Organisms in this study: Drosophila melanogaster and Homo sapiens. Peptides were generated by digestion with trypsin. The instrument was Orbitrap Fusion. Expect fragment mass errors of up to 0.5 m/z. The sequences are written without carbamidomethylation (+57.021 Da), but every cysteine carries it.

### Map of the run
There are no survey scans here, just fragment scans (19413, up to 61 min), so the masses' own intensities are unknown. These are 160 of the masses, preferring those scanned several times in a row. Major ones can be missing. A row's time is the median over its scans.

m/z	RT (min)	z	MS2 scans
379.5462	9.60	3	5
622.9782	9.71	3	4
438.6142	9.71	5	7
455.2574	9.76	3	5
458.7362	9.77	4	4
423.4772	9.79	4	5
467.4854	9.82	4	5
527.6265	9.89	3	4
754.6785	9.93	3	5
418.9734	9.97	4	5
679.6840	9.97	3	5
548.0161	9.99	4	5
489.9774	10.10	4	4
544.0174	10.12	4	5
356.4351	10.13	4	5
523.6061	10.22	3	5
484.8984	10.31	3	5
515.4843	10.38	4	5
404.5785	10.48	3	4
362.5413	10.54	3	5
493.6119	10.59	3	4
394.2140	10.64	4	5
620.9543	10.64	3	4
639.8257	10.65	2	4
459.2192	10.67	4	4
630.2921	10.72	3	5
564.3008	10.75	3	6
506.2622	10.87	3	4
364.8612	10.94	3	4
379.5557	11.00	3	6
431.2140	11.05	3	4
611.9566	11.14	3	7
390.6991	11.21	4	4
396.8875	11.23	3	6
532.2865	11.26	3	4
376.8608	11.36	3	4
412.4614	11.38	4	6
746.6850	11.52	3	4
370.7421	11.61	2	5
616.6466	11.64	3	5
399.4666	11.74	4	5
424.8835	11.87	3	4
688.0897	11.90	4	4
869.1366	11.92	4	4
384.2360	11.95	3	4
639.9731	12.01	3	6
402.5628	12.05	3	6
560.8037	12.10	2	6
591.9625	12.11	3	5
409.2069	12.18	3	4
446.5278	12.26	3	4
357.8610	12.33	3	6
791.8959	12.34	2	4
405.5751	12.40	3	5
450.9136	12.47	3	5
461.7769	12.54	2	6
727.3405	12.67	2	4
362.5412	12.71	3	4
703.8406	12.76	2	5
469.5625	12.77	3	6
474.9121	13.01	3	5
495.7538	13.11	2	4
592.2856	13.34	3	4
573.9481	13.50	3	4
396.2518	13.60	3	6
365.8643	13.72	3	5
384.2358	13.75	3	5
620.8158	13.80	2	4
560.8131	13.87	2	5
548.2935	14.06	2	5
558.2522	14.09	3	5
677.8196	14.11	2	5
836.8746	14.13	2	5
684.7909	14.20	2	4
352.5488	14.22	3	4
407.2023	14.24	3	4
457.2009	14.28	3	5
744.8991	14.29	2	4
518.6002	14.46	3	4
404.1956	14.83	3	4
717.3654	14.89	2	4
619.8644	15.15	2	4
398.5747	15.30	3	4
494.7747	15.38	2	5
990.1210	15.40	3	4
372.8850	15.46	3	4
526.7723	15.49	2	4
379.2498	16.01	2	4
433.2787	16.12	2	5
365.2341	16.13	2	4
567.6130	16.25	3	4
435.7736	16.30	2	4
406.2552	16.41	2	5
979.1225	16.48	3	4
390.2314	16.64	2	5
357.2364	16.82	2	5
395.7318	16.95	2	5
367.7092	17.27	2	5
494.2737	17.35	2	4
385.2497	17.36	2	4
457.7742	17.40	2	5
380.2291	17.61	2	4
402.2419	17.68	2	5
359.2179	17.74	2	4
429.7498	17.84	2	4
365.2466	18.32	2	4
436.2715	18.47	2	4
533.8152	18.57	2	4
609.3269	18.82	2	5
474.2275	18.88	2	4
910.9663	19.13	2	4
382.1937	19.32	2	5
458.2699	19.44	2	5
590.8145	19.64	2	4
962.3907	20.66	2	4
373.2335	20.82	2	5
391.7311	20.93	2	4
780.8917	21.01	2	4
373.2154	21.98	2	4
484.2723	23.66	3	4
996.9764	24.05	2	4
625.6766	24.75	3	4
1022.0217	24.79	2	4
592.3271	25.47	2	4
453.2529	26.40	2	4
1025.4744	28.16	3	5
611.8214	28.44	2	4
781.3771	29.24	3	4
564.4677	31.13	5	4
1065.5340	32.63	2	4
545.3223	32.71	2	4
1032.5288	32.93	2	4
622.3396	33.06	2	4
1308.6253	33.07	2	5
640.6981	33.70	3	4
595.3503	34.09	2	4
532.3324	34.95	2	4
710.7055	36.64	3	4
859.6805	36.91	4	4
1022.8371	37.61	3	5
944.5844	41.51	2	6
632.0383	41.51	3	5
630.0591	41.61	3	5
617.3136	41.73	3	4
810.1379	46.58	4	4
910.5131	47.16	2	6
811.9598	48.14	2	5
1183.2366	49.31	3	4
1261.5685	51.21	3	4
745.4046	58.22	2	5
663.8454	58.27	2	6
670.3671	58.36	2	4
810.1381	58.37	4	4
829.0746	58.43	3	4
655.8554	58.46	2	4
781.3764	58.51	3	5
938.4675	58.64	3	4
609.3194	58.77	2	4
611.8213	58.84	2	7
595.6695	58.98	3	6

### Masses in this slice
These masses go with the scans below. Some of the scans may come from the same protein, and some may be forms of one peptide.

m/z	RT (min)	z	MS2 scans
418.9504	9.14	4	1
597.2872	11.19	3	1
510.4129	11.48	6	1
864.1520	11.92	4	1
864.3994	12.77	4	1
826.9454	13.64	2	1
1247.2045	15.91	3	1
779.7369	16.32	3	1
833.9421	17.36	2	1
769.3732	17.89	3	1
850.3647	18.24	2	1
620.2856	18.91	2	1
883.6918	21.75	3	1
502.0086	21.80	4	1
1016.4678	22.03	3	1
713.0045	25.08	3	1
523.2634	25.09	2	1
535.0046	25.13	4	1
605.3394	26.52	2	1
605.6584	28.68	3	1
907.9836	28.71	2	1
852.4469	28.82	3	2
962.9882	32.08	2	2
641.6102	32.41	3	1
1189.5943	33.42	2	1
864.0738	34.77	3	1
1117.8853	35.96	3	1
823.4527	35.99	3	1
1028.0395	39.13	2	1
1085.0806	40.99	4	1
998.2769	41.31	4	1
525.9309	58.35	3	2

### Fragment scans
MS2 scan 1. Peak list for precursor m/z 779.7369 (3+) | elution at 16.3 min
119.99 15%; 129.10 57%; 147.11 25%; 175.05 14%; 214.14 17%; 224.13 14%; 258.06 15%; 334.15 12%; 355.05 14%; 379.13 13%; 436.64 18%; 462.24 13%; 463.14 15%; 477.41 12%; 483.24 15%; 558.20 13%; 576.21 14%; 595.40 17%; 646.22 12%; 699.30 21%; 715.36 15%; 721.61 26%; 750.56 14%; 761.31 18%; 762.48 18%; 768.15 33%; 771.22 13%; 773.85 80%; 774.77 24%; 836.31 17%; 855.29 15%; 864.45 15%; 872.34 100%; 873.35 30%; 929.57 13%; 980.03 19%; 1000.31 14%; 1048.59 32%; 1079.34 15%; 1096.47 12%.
Explained peaks:
147.11 y(1)
872.34 y(7)
436.64 y(7)²⁺
1000.31 y(8)
929.57 y(15)²⁺
980.03 y(16)²⁺
1048.59 y(17)²⁺
379.13 b(3)
129.10 y(1)-H2O
258.06 y(2)-NH3
855.29 y(7)-NH3
224.13 b(2)-H2O
462.24 b(4)-H2O
463.14 b(4)-NH3
214.14 a(2)
773.85 parent-H2O³⁺
119.99 immonium F
873.35 y(7) M+1
Interpretation: QLHTLQNFQNLKPQEENQK (confidence 90%)

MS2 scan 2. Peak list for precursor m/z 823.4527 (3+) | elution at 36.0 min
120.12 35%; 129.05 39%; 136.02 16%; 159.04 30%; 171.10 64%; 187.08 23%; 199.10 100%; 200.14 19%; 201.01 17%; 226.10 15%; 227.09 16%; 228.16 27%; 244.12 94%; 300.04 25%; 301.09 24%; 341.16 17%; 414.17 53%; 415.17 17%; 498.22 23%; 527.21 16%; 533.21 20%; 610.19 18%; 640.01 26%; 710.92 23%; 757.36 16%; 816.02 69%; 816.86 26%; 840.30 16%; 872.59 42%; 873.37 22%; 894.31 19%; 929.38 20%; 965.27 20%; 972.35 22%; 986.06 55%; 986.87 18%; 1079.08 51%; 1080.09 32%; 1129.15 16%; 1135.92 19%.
Explained peaks: no ion series assigned
Interpretation: not identified

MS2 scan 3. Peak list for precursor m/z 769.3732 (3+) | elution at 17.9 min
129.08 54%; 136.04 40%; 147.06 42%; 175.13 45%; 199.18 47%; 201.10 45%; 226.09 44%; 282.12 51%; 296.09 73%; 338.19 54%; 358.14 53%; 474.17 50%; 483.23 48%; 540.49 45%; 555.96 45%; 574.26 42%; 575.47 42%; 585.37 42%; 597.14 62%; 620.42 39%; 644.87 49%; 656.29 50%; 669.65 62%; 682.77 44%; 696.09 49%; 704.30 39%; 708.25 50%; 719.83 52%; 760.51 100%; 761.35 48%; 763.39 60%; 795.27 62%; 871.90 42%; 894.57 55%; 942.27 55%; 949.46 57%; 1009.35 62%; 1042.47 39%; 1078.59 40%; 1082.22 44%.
Explained peaks:
147.06 y(1)
358.14 y(3)
597.14 b(5)
795.27 b(7)
669.65 b(12)²⁺
129.08 y(1)-H2O
763.39 parent-H2O³⁺
Interpretation: HTDENVVTSIQNSTDLGHPNK (confidence 90%)

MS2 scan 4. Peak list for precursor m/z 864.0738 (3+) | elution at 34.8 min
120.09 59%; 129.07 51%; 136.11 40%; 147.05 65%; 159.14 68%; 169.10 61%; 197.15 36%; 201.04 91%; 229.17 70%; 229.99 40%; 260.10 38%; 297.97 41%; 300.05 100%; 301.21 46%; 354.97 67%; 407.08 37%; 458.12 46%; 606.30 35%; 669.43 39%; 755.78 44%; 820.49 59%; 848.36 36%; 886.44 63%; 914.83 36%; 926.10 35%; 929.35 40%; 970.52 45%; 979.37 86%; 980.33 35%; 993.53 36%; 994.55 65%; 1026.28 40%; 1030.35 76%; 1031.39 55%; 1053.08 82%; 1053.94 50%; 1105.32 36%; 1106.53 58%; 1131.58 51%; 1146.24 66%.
Explained peaks:
147.05 y(1)
260.10 y(2)
407.08 y(3)
1106.53 y(9)
886.44 y(15)²⁺
979.37 y(16)²⁺
1053.08 y(17)²⁺
1146.24 y(18)²⁺
820.49 y(20)³⁺
229.17 b(2)
300.05 b(3)
914.83 b(15)²⁺
994.55 b(16)²⁺
129.07 y(1)-H2O
201.04 a(2)
120.09 immonium F
159.14 immonium W
Interpretation: MPAWFWSACPHLEDVCPVFLK (confidence 99%)

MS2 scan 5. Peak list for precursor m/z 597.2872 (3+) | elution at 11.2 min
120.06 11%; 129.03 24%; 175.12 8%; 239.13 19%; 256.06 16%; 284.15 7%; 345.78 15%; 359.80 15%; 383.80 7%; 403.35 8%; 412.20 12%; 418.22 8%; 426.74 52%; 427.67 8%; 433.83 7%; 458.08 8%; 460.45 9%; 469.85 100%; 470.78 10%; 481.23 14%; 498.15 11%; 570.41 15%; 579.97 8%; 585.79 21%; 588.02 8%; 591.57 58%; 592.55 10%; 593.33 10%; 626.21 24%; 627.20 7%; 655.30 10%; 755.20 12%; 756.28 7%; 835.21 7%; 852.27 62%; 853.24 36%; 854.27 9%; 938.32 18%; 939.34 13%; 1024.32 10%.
Explained peaks:
175.12 y(1)
498.15 y(3)
626.21 y(4)
755.20 y(5)
852.27 y(6)
426.74 y(6)²⁺
1024.32 y(8)
655.30 y(11)²⁺
256.06 b(2)
129.03 b(2)²⁺
481.23 b(4)
383.80 b(7)²⁺
412.20 b(8)²⁺
938.32 b(9)
469.85 b(9)²⁺
345.78 b(10)³⁺
835.21 y(6)-NH3
239.13 b(2)-NH3
403.35 b(8)-H2O²⁺
591.57 parent-H2O³⁺
627.20 y(4) M+1
756.28 y(5) M+1
853.24 y(6) M+1
939.34 b(9) M+1
Interpretation: VRPKPGMGDPEQCYR (confidence 99%)

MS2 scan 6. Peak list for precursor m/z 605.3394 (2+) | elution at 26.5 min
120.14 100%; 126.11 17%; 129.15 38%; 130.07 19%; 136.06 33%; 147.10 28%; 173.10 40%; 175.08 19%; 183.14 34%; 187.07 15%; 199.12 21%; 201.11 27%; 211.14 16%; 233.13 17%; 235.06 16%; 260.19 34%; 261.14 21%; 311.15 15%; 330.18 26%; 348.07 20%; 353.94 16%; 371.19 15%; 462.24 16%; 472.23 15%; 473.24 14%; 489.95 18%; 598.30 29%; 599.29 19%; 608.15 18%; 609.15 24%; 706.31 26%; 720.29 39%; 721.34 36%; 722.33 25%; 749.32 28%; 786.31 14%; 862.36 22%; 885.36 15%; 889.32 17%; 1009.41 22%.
Explained peaks:
147.10 y(1)
462.24 y(4)
749.32 y(7)
862.36 y(8)
1009.41 y(9)
201.11 b(2)
348.07 b(3)
129.15 y(1)-H2O
183.14 b(2)-H2O
330.18 b(3)-H2O
173.10 a(2)
120.14 immonium F
Interpretation: VTFLSSLVESK (confidence 99%)

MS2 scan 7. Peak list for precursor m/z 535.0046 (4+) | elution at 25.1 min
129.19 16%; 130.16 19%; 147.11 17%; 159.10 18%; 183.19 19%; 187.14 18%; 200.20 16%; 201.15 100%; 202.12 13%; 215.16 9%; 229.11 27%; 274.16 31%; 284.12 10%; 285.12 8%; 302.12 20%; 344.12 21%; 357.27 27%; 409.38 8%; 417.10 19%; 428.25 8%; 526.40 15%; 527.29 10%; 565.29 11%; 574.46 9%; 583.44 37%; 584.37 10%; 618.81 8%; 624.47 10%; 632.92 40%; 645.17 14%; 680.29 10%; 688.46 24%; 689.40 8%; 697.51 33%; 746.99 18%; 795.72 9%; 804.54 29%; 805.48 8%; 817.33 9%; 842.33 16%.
Explained peaks:
147.11 y(1)
357.27 y(3)
428.25 y(4)
565.29 y(5)
680.29 y(6)
817.33 y(7)
409.38 y(7)²⁺
526.40 y(9)²⁺
583.44 y(10)²⁺
632.92 y(11)²⁺
697.51 y(12)²⁺
746.99 y(13)²⁺
804.54 y(14)²⁺
229.11 b(2)
344.12 b(3)
645.17 b(5)
574.46 y(10)-H2O²⁺
688.46 y(12)-H2O²⁺
201.15 a(2)
159.10 immonium W
Interpretation: DLDWDVEVNSFHDHAPIK (confidence 99%)

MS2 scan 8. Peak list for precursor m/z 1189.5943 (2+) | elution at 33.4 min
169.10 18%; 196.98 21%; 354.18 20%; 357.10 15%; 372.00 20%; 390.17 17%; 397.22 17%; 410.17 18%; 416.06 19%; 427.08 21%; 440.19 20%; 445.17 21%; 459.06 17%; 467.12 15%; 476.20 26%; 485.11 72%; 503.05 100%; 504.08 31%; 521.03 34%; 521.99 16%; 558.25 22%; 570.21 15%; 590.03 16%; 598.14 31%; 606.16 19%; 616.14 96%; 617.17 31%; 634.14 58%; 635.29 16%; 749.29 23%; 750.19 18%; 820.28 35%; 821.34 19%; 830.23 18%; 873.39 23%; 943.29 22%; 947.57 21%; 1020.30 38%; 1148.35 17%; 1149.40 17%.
Explained peaks:
476.20 y(4)
749.29 y(7)
820.28 y(8)
1020.30 y(10)
1148.35 y(11)
390.17 b(5)
521.03 b(6)
634.14 b(7)
830.23 b(9)
943.29 b(10)
357.10 y(3)-H2O
459.06 y(4)-NH3
372.00 b(5)-H2O
503.05 b(6)-H2O
616.14 b(7)-H2O
606.16 a(7)
504.08 b(6)-H2O M+1
521.99 b(6) M+1
617.17 b(7)-H2O M+1
635.29 b(7) M+1
821.34 y(8) M+1
Interpretation: SGSGTMLPVISTVQSLASGETEAR (confidence 90%)

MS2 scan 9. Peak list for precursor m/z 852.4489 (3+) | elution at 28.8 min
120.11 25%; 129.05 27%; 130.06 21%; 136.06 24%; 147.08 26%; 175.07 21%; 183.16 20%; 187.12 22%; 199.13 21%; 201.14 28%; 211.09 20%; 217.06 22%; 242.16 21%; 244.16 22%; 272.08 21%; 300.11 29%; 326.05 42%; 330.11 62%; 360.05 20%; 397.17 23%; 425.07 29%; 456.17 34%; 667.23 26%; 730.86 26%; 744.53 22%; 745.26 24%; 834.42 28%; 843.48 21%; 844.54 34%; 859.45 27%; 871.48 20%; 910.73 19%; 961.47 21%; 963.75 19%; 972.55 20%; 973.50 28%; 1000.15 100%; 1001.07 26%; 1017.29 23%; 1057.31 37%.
Explained peaks:
175.07 y(1)
456.17 y(4)
844.54 y(7)
972.55 y(8)
730.86 y(12)²⁺
859.45 y(15)²⁺
1000.15 y(18)²⁺
667.23 y(18)³⁺
1057.31 y(19)²⁺
217.06 b(2)
330.11 b(3)
199.13 b(2)-H2O
Interpretation: TDLINPIAGSLCQTVQMEKPIAR (confidence 90%)

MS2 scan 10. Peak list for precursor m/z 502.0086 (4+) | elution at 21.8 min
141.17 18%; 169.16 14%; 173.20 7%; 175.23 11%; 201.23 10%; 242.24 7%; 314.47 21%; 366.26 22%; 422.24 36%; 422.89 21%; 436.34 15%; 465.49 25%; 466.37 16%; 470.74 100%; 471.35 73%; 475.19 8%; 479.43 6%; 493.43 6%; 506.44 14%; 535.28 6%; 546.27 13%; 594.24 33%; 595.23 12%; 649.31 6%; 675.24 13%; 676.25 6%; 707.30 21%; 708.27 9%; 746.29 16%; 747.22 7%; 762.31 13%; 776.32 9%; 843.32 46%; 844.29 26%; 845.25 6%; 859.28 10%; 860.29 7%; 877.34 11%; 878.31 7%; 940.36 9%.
Explained peaks:
475.19 y(3)
546.27 y(4)
675.24 y(5)
746.29 y(6)
843.32 y(7)
422.24 y(7)²⁺
940.36 y(8)
470.74 y(8)²⁺
506.44 y(9)²⁺
471.35 y(13)³⁺
366.26 b(3)
594.24 b(5)
707.30 b(6)
776.32 b(7)-H2O
877.34 b(8)-H2O
762.31 y(14)-NH3²⁺ or y(14)-H2O²⁺
595.23 b(5) M+1
676.25 y(5) M+1
708.27 b(6) M+1
747.22 y(6) M+1
844.29 y(7) M+1
878.31 b(8)-H2O M+1
Interpretation: DLHVEISTVAPPAEAYHR (confidence 99%)

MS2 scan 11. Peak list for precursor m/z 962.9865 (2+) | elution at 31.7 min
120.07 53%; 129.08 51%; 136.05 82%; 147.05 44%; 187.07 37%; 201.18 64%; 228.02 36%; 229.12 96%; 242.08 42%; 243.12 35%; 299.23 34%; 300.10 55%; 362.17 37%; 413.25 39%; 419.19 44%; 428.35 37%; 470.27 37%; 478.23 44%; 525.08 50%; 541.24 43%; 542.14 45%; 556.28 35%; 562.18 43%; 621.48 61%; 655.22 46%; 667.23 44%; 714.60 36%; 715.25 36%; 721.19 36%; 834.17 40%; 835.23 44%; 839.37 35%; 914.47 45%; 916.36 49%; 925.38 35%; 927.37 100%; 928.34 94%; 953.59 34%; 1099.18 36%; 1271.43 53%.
Explained peaks:
147.05 y(1)
478.23 y(4)
721.19 y(6)
187.07 b(2)
300.10 b(3)
542.14 b(5)
655.22 b(6)
129.08 y(1)-H2O
242.08 y(2)-H2O
120.07 immonium F
136.05 immonium Y
Interpretation: DAIQNLN[Deamidated]GYTLNEFAIK (confidence 90%)

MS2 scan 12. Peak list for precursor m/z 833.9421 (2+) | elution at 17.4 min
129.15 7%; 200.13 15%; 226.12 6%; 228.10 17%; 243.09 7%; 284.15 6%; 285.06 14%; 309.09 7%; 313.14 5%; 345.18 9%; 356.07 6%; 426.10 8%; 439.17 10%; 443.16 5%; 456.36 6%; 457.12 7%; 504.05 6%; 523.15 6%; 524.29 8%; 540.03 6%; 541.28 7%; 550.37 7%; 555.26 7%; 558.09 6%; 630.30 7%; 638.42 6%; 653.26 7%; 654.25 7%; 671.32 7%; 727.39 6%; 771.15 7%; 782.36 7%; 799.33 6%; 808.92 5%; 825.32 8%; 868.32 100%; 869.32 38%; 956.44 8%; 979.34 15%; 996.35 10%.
Explained peaks:
345.18 y(3)
868.32 y(8)
996.35 y(9)
555.26 y(10)²⁺
228.10 b(2)
285.06 b(3)
356.07 b(4)
457.12 b(5)
558.09 b(6)
671.32 b(7)
799.33 b(8)
129.15 y(1)-H2O
979.34 y(9)-NH3
439.17 b(5)-H2O
541.28 b(6)-NH3
653.26 b(7)-H2O
654.25 b(7)-NH3
782.36 b(8)-NH3
200.13 a(2)
869.32 y(8) M+1
Interpretation: NIGATTLQPPQNSPTK (confidence 99%)

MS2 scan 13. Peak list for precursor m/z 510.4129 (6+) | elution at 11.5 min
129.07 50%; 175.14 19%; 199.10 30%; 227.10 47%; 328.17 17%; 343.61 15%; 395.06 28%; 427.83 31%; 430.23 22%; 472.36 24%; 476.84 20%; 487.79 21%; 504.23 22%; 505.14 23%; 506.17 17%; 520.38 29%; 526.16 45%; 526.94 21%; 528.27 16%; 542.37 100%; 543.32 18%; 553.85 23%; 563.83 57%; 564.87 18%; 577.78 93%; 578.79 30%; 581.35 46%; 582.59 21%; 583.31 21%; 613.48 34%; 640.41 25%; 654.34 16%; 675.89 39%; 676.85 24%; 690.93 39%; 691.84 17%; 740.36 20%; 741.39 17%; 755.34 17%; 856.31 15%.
Explained peaks:
175.14 y(1)
430.23 y(4)
654.34 y(6)
755.34 y(7)
856.31 y(8)
640.41 y(13)²⁺
675.89 y(14)²⁺
740.36 y(15)²⁺
343.61 b(5)²⁺
427.83 b(7)²⁺
542.37 b(10)²⁺
577.78 b(11)²⁺
690.93 b(13)²⁺
129.07 a(1)
526.16 y(10)²⁺ or y(16)³⁺
Interpretation: RRDEEPAATGAPETPEADGGGHTTSHAALR (confidence 99%)

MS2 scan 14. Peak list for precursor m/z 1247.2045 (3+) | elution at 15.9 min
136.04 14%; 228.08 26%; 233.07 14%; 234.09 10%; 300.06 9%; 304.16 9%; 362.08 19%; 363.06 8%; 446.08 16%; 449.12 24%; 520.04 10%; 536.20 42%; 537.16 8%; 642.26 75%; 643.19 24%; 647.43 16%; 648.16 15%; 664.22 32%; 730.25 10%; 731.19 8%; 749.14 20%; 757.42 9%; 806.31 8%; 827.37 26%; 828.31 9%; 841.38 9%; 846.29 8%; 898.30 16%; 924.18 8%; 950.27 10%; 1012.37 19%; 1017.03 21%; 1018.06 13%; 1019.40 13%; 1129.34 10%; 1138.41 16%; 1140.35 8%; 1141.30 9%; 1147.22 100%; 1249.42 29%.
Explained peaks:
304.16 y(2)
642.26 y(5)
1147.22 y(10)
228.08 b(3)
1129.34 y(10)-H2O
136.04 immonium Y
643.19 y(5) M+1
Interpretation: AGVYPEKQETQENGDEEGQESASEESSSDPQLER (confidence 60%)

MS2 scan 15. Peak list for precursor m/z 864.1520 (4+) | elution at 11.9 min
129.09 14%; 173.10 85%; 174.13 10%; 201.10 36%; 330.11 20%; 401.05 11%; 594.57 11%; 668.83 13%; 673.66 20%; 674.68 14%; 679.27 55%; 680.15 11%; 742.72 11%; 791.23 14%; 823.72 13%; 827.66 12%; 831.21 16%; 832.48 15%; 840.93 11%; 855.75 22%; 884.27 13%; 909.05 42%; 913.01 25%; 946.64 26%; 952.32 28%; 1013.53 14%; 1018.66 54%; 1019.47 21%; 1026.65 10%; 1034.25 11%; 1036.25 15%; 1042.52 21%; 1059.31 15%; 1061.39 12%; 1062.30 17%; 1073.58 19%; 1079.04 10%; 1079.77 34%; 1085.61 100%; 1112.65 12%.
Explained peaks:
1034.25 y(8)
840.93 y(15)²⁺
884.27 y(16)²⁺
913.01 y(17)²⁺
1018.66 y(19)²⁺
679.27 y(19)³⁺
1062.30 y(20)²⁺
1112.65 y(21)²⁺
909.05 y(25)³⁺
1085.61 y(30)³⁺
201.10 b(2)
330.11 b(3)
401.05 b(4)
173.10 a(2)
1073.58 a(10)
Interpretation: TVEASIENEKETSPNGSGSTSSLNQHNQSQHR (confidence 90%)

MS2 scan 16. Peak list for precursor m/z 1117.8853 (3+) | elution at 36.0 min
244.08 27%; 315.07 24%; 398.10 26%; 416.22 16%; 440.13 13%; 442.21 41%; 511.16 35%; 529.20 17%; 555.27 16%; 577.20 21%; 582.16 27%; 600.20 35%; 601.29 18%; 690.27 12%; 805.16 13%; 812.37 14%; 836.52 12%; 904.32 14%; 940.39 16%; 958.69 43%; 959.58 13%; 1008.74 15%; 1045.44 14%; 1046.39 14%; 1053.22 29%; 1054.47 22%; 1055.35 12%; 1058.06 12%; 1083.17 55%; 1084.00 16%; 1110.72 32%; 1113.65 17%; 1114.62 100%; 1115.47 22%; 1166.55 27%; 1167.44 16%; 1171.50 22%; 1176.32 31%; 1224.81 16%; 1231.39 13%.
Explained peaks:
442.21 y(4)
555.27 y(5)
812.37 y(7)
940.39 y(8)
1166.55 y(10)
1054.47 y(18)²⁺
1083.17 y(19)²⁺
1176.32 y(20)²⁺
244.08 b(3)
315.07 b(4)
416.22 b(5)
529.20 b(6)
600.20 b(7)
1045.44 y(18)-H2O²⁺
398.10 b(5)-H2O
511.16 b(6)-H2O
582.16 b(7)-H2O
601.29 b(7) M+1
1167.44 y(10) M+1
Interpretation: DAGATLAICQWGFDDEANHLLLQQELPAVR (confidence 90%)

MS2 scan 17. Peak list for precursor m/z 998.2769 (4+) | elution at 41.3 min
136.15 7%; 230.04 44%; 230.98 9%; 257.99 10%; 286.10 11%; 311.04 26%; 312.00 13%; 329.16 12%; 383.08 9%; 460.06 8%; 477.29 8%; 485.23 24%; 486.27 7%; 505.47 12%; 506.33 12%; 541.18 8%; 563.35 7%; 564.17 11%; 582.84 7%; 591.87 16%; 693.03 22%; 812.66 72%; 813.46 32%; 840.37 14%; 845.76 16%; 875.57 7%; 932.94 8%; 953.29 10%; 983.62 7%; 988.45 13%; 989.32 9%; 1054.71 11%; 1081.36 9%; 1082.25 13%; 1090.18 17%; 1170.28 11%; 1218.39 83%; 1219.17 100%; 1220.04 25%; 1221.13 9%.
Explained peaks:
485.23 y(4)
983.62 y(8)
1054.71 y(18)²⁺
1090.18 y(19)²⁺
1170.28 y(20)²⁺
1219.17 y(21)²⁺
812.66 y(21)³⁺
845.76 y(22)³⁺
311.04 b(2)
564.17 b(5)
840.37 b(7)
953.29 b(8)
477.29 b(8)²⁺
1081.36 b(10)
541.18 b(10)²⁺
591.87 b(11)²⁺
486.27 y(4) M+1
Interpretation: YM[Oxidation]PGVEFLGATDSAVPCAMLLN[Deamidated]LAQVLQEQLKPLKK (confidence 50%); or YM[Oxidation]PGVEFLGATDSAVPCAMLLNLAQVLQ[Deamidated]EQLKPLKK (confidence 10%); or YM[Oxidation]PGVEFLGATDSAVPCAMLLNLAQ[Deamidated]VLQEQLKPLKK (confidence 10%); or YM[Oxidation]PGVEFLGATDSAVPCAMLLNLAQVLQEQLKPLKK as its M+1 isotope (confidence 10%)

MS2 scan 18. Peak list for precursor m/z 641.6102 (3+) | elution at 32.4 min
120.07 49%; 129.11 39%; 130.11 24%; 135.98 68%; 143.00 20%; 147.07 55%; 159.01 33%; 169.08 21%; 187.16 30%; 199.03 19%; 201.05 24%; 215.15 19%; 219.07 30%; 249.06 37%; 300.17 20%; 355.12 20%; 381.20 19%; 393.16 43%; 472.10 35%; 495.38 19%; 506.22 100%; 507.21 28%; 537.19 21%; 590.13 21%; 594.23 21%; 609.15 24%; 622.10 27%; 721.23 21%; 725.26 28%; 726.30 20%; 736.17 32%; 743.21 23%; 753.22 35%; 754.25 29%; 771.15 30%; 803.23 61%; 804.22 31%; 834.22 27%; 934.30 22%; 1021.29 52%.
Explained peaks:
147.07 y(1)
803.23 y(6)
934.30 y(7)
1021.29 y(8)
472.10 b(4)
771.15 b(7)
495.38 b(9)²⁺
753.22 b(7)-H2O
743.21 a(7)
622.10 b(6)-H2O or y(5)-H2O
120.07 immonium F
135.98 immonium Y
804.22 y(6) M+1
Interpretation: QEDVPAMMSMYSQFMK (confidence 90%)

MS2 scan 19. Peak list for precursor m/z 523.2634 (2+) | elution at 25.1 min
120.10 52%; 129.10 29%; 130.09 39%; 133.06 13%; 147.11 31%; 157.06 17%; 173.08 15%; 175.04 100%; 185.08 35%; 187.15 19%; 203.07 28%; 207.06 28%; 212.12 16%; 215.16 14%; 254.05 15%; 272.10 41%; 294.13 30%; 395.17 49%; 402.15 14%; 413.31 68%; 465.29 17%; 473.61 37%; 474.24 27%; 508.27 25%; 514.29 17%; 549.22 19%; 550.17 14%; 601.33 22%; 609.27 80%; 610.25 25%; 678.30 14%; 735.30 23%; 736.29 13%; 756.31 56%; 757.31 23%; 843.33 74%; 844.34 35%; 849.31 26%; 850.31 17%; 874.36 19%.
Explained peaks:
147.11 y(1)
294.13 y(2)
395.17 y(3)
508.27 y(4)
609.27 y(5)
756.31 y(6)
843.33 y(7)
203.07 b(2)
129.10 y(1)-H2O
185.08 b(2)-H2O
272.10 b(3)-H2O
175.04 a(2)
514.29 parent-H2O²⁺
120.10 immonium F
610.25 y(5) M+1
757.31 y(6) M+1
844.34 y(7) M+1
Interpretation: DSSFTLTFK (confidence 99%)

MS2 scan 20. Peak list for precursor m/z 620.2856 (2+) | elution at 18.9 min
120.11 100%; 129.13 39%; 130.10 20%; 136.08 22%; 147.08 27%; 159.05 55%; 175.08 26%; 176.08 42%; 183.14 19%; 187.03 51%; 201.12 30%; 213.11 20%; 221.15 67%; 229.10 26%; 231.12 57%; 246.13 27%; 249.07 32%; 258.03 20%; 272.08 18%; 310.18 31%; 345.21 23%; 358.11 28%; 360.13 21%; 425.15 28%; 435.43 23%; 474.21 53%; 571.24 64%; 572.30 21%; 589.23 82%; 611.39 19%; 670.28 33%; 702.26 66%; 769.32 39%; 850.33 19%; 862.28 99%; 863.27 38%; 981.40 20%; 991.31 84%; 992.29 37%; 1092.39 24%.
Explained peaks:
175.08 y(1)
246.13 y(2)
345.21 y(3)
474.21 y(4)
589.23 y(5)
702.26 y(6)
862.28 y(7)
991.31 y(8)
1092.39 y(9)
249.07 b(2)
229.10 y(2)-NH3
231.12 b(2)-H2O
360.13 b(3)-H2O
221.15 a(2)
611.39 parent-H2O²⁺
863.27 y(7) M+1
992.29 y(8) M+1
Interpretation: FTECLDEVAR (confidence 99%)

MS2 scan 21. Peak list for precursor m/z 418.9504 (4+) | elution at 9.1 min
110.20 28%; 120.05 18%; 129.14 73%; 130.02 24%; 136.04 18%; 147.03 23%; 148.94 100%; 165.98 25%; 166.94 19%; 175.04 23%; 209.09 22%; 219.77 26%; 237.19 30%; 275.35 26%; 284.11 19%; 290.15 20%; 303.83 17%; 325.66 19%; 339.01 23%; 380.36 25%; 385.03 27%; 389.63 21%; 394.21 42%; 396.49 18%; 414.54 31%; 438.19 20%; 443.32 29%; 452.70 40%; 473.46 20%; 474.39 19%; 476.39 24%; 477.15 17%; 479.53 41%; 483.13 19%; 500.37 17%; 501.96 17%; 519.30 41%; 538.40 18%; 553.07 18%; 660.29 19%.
Explained peaks: no ion series assigned
Interpretation: no peptide assigned

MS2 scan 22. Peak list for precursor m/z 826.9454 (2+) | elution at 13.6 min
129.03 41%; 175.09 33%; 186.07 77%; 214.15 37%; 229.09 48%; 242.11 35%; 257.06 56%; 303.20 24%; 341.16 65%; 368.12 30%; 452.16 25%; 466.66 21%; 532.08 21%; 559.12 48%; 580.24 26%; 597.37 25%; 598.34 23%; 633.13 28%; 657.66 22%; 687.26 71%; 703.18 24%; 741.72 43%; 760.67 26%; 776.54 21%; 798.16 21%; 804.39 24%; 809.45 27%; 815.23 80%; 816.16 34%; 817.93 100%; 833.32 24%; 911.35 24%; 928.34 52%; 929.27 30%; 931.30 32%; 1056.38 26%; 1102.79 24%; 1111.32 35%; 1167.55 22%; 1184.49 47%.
Explained peaks:
175.09 y(1)
303.20 y(2)
559.12 y(4)
687.26 y(5)
815.23 y(6)
928.34 y(7)
1056.38 y(8)
1184.49 y(9)
242.11 b(2)
341.16 b(3)
597.37 b(5)
798.16 y(6)-NH3
911.35 y(7)-NH3
1167.55 y(9)-NH3
452.16 b(4)-NH3
580.24 b(5)-NH3
214.15 a(2)
817.93 parent-H2O²⁺
816.16 y(6) M+1
929.27 y(7) M+1
Interpretation: QLVQQQIQQQQQR (confidence 99%)

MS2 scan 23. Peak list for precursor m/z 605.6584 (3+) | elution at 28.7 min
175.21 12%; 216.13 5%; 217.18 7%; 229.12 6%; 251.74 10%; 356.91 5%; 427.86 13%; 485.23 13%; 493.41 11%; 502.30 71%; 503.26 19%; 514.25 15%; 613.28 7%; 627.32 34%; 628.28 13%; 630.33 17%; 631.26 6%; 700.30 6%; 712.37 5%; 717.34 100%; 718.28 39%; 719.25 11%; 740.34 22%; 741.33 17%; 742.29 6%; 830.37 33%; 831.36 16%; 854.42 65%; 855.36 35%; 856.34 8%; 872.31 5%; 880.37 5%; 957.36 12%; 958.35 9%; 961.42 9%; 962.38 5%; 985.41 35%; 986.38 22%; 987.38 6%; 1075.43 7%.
Explained peaks:
175.21 y(1)
502.30 y(4)
251.74 y(4)²⁺
630.33 y(5)
717.34 y(6)
830.37 y(7)
961.42 y(8)
1075.43 y(9)
514.25 b(4)
627.32 b(5)
740.34 b(6)
854.42 b(7)
427.86 b(7)²⁺
985.41 b(8)
493.41 b(8)²⁺
485.23 y(4)-NH3
613.28 y(5)-NH3
712.37 a(6)
503.26 y(4) M+1
628.28 b(5) M+1
631.26 y(5) M+1
718.28 y(6) M+1
831.36 y(7) M+1
855.36 b(7) M+1
962.38 y(8) M+1
986.38 b(8) M+1
Interpretation: LREDLINMLSQPMVR (confidence 99%)

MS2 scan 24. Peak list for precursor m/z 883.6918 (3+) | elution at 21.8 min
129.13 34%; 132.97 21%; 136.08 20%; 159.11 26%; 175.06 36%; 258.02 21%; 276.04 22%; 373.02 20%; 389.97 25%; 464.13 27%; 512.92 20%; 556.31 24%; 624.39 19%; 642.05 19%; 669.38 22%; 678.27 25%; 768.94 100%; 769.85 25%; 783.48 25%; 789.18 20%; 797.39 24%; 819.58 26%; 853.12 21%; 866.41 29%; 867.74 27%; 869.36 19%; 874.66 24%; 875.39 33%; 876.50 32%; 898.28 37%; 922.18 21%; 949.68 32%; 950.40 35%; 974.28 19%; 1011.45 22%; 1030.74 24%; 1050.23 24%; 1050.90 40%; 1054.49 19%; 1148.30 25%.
Explained peaks:
175.06 y(1)
464.13 y(4)
797.39 y(7)
1011.45 y(9)
1148.30 y(10)
768.94 y(13)²⁺
512.92 y(13)³⁺
950.40 y(16)²⁺
1050.90 y(18)²⁺
276.04 b(2)
389.97 b(3)
258.02 b(2)-H2O
373.02 b(3)-NH3
132.97 a(1)
819.58 y(14)²⁺ or b(13)²⁺
898.28 y(8) or b(7)
136.08 immonium Y
Interpretation: CDNCSNFNTPQYHLTMSDASMR (confidence 99%)

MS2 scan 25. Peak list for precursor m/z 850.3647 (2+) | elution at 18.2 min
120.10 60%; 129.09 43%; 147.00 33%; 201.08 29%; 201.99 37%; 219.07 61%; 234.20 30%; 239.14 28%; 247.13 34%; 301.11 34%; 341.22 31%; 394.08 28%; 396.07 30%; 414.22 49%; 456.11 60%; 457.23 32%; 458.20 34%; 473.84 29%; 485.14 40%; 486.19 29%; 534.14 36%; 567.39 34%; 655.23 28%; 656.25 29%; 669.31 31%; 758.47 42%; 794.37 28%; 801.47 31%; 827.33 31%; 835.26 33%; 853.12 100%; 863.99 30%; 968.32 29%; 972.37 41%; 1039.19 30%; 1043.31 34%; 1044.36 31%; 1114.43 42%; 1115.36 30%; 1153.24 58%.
Explained peaks:
147.00 y(1)
234.20 y(2)
394.08 y(3)
853.12 y(7)
968.32 y(8)
1039.19 y(9)
1153.24 y(10)
247.13 b(2)
129.09 y(1)-H2O
219.07 a(2)
Interpretation: FVSNVNADPCAMCSK (confidence 99%)

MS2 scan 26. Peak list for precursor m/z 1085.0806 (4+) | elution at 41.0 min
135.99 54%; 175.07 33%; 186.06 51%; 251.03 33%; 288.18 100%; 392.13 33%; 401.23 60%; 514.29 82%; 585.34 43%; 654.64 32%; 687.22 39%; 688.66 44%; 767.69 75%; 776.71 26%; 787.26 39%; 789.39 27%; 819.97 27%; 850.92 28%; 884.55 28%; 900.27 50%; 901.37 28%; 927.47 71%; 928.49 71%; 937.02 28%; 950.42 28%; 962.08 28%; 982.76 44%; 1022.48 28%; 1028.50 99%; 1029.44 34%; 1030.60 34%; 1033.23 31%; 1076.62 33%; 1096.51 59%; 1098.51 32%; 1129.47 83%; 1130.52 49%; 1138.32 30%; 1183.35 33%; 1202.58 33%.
Explained peaks:
175.07 y(1)
288.18 y(2)
401.23 y(3)
514.29 y(4)
585.34 y(5)
927.47 y(8)
1028.50 y(9)
1129.47 y(10)
787.26 b(7)
1096.51 b(10)
186.06 a(2)
135.99 immonium Y
1029.44 y(9) M+1
Interpretation: NVPILHLIPVPFPSVWHTPDDNASVIDYATTDNLALIIR (confidence 90%)

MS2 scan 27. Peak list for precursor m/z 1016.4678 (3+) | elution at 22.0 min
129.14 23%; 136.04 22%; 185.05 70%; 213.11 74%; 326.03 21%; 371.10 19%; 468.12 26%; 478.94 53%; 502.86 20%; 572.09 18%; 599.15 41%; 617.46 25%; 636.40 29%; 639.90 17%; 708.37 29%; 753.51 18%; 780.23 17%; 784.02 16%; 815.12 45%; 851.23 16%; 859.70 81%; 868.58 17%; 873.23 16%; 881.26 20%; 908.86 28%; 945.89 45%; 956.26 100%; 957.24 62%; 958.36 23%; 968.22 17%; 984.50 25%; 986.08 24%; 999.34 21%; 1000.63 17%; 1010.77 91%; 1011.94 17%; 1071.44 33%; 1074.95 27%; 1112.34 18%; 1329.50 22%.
Explained peaks:
599.15 y(5)
956.26 y(8)
478.94 y(8)²⁺
617.46 y(10)²⁺
753.51 y(13)²⁺
502.86 y(13)³⁺
859.70 y(15)²⁺
968.22 y(17)²⁺
945.89 y(25)³⁺
213.11 b(2)
326.03 b(3)
868.58 b(8)
1112.34 b(10)
1329.50 b(12)
815.12 b(15)²⁺
185.05 a(2)
1010.77 parent-H2O³⁺
136.04 immonium Y
957.24 y(8) M+1
Interpretation: LVLATTLREDGCPDSGEYNPMEHEGTR (confidence 90%)

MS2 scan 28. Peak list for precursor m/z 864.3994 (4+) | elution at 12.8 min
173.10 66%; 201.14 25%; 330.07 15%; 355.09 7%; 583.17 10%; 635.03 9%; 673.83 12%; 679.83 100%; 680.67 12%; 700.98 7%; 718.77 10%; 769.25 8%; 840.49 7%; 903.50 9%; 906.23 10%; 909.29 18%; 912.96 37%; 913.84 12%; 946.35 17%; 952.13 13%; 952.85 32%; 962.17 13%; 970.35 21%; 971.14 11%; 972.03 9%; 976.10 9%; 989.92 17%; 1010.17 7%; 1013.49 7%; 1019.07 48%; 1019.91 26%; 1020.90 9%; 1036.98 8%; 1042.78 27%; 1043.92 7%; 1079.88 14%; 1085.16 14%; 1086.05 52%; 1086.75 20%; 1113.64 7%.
Compared with scan 15, the neutral mass is about 0.99 Da heavier. Recurring here: that scan's b(2), b(3), y(17)²⁺, y(19)²⁺ and y(25)³⁺.
Explained peaks:
769.25 y(6)
906.23 y(7)
912.96 y(17)²⁺
970.35 y(18)²⁺
1019.07 y(19)²⁺
679.83 y(19)³⁺
909.29 y(25)³⁺
952.13 y(26)³⁺
989.92 y(27)³⁺
201.14 b(2)
330.07 b(3)
583.17 b(6)-H2O
173.10 a(2)
Interpretation: TVEASIENEKETSPN[Deamidated]GSGSTSSLNQHNQSQHR (confidence 85%)

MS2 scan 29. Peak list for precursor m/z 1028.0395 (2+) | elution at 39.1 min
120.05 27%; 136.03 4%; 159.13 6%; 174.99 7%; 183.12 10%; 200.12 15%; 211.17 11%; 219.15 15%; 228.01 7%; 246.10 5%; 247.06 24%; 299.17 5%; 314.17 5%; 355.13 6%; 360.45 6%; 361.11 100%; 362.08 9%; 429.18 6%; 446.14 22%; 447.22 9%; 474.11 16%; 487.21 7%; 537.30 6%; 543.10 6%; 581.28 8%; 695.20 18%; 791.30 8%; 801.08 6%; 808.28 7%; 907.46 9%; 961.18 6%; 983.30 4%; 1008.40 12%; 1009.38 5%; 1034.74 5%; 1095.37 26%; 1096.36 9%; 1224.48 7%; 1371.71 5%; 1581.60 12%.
Explained peaks:
174.99 y(1)
581.28 y(4)
695.20 y(5)
808.28 y(6)
907.46 y(7)
1008.40 y(8)
1095.37 y(9)
1224.48 y(10)
1371.71 y(11)
1581.60 y(13)
247.06 b(2)
361.11 b(3)
474.11 b(4)
219.15 a(2)
446.14 a(4)
543.10 a(5)
791.30 y(6)-NH3 or y(13)²⁺
362.08 b(3) M+1
1009.38 y(8) M+1
1096.36 y(9) M+1
Interpretation: FVNLPIFESTVLNCFVR (confidence 99%)

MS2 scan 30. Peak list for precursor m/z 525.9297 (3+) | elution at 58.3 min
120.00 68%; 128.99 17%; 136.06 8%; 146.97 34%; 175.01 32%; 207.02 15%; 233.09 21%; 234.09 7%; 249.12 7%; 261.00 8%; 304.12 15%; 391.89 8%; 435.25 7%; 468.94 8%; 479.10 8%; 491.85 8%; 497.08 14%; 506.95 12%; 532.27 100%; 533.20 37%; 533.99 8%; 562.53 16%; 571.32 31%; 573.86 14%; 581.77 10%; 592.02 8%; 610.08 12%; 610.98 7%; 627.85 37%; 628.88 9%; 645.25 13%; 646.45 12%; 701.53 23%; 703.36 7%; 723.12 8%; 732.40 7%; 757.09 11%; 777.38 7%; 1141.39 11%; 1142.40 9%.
Explained peaks:
532.27 y(4)
645.25 y(5)
391.89 y(6)²⁺
506.95 y(8)²⁺
627.85 y(10)²⁺
497.08 y(12)³⁺
304.12 b(3)-H2O
146.97 a(2)
175.01 y(1) or b(2)
571.32 y(9)²⁺ or b(10)²⁺
701.53 y(11)²⁺ or b(12)²⁺
1141.39 b(10) or y(9)
120.00 immonium F
533.20 y(4) M+1
Interpretation: SSFIEDDHIPFLR (confidence 99%)

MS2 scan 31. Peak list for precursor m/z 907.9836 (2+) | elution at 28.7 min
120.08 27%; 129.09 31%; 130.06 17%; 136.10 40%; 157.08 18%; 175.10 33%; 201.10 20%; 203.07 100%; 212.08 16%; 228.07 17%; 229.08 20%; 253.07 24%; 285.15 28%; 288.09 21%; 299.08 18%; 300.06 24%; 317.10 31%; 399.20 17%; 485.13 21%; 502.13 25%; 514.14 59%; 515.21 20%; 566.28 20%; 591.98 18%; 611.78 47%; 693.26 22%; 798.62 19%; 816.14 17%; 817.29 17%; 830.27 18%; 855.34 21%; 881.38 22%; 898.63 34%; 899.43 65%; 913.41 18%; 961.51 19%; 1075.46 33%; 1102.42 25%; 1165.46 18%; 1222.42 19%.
Same neutral mass as scan 23, in a different charge state and at about the same time. Recurring here: that scan's b(4), y(1), y(4), y(7), y(8) and y(9).
Explained peaks:
175.10 y(1)
502.13 y(4)
830.27 y(7)
961.51 y(8)
1075.46 y(9)
399.20 b(3)
514.14 b(4)
157.08 y(1)-H2O
485.13 y(4)-NH3
253.07 b(2)-NH3
898.63 parent-H2O²⁺
515.21 b(4) M+1
Interpretation: LREDLINMLSQPMVR (confidence 99%)

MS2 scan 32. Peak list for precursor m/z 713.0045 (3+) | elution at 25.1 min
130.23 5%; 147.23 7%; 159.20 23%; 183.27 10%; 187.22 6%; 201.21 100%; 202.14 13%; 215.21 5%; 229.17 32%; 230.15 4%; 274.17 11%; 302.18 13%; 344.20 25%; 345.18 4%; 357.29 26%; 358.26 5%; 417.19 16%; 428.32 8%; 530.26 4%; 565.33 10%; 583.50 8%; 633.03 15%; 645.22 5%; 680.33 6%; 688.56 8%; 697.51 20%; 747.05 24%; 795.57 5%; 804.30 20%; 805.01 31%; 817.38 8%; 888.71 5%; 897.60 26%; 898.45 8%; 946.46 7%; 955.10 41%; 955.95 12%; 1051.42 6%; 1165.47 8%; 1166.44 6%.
Same neutral mass as scan 7, at another charge and at about the same time. The peaks in common include that scan's y(5), y(6), y(7), y(10)²⁺, y(11)²⁺, y(12)²⁺, y(13)²⁺ and y(14)²⁺.
Explained peaks:
147.23 y(1)
357.29 y(3)
428.32 y(4)
565.33 y(5)
680.33 y(6)
817.38 y(7)
1051.42 y(9)
1165.47 y(10)
583.50 y(10)²⁺
633.03 y(11)²⁺
697.51 y(12)²⁺
747.05 y(13)²⁺
804.30 y(14)²⁺
897.60 y(15)²⁺
955.10 y(16)²⁺
229.17 b(2)
344.20 b(3)
530.26 b(4)
645.22 b(5)
688.56 y(12)-H2O²⁺
795.57 y(14)-H2O²⁺
201.21 a(2)
159.20 immonium W
358.26 y(3) M+1
1166.44 y(10) M+1
Interpretation: DLDWDVEVNSFHDHAPIK (confidence 99%)

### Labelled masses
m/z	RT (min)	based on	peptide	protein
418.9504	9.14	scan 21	unlabelled	-
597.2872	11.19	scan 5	VRPKPGMGDPEQCYR	lark
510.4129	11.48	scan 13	RRDEEPAATGAPETPEADGGGHTTSHAALR	qkr58E-1
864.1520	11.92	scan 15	TVEASIENEKETSPNGSGSTSSLNQHNQSQHR	4E-T
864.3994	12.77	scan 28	TVEASIENEKETSPN[Deamidated]GSGSTSSLNQHNQSQHR	4E-T
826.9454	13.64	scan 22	QLVQQQIQQQQQR	skd
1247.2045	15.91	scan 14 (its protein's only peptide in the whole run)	AGVYPEKQETQENGDEEGQESASEESSSDPQLER (uncertain)	shi-RB, if the peptide is right (rests on one peptide)
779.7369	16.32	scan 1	QLHTLQNFQNLKPQEENQK	Isha
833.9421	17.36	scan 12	NIGATTLQPPQNSPTK	woc
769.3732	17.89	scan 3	HTDENVVTSIQNSTDLGHPNK	4E-T
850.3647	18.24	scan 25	FVSNVNADPCAMCSK	woc
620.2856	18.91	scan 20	FTECLDEVAR	woc
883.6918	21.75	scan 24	CDNCSNFNTPQYHLTMSDASMR	woc
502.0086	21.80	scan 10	DLHVEISTVAPPAEAYHR	qkr58E-1
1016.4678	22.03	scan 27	LVLATTLREDGCPDSGEYNPMEHEGTR	Polr2H
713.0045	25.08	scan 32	DLDWDVEVNSFHDHAPIK	isoQC
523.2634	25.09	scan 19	DSSFTLTFK	Srp14-RB
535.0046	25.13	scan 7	DLDWDVEVNSFHDHAPIK	isoQC
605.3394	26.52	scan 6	VTFLSSLVESK	pnt
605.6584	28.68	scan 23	LREDLINMLSQPMVR	Sgt
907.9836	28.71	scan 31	LREDLINMLSQPMVR	Sgt
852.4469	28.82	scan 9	TDLINPIAGSLCQTVQMEKPIAR	4E-T
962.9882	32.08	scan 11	DAIQNLN[Deamidated]GYTLNEFAIK	lark
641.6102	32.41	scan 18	QEDVPAMMSMYSQFMK	Srp14-RB
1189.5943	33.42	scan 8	SGSGTMLPVISTVQSLASGETEAR	woc
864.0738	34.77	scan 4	MPAWFWSACPHLEDVCPVFLK	skd
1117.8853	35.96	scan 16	DAGATLAICQWGFDDEANHLLLQQELPAVR	CCT5
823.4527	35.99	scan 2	unlabelled	-
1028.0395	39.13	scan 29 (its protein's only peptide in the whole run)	FVNLPIFESTVLNCFVR	Rtf1 (rests on one peptide)
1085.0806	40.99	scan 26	NVPILHLIPVPFPSVWHTPDDNASVIDYATTDNLALIIR	isoQC
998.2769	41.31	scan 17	YM[Oxidation]PGVEFLGATDSAVPCAMLLN[Deamidated]LAQVLQEQLKPLKK (modification uncertain)	isoQC
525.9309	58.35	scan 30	SSFIEDDHIPFLR	isoQC

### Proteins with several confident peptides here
- Scans 3, 9, 15 and 28: 3 peptides of Eukaryotic translation initiation factor 4E transporter (4E-T, Q8IH18). These scans cover residues 236-267, 405-425 and 519-541 of its 1010 residues.
- Scans 4 and 22: 2 peptides of Mediator of RNA polymerase II transcription subunit 13 (skd, Q7KTX8). These scans cover residues 535-547 and 2514-2534 of its 2618 residues.
- Scans 5 and 11: 2 peptides of RNA-binding protein lark (lark, Q94901). These scans cover residues 55-71 and 158-172 of its 352 residues.
- Scans 7, 17, 26, 30 and 32: 4 peptides of Glutaminyl-peptide cyclotransferase (isoQC, Q86PD7). These scans cover residues 95-112, 142-177, 288-300 and 302-340 of its 354 residues.
- Scans 8, 12, 20, 24 and 25: 5 peptides of Without children, isoform B (woc, A8JRE3). These scans cover residues 602-617, 810-824, 914-935, 1010-1033 and 1510-1519 of its 1703 residues.
- Scans 10 and 13: 2 peptides of QKR58E-1 (qkr58E-1, O44435). These scans cover residues 20-49 and 183-200 of its 396 residues.
- Scans 18 and 19: 2 peptides of Signal recognition particle 14 kDa protein (Srp14-RB, C7LAA2). These scans cover residues 34-42 and 84-99 of its 120 residues.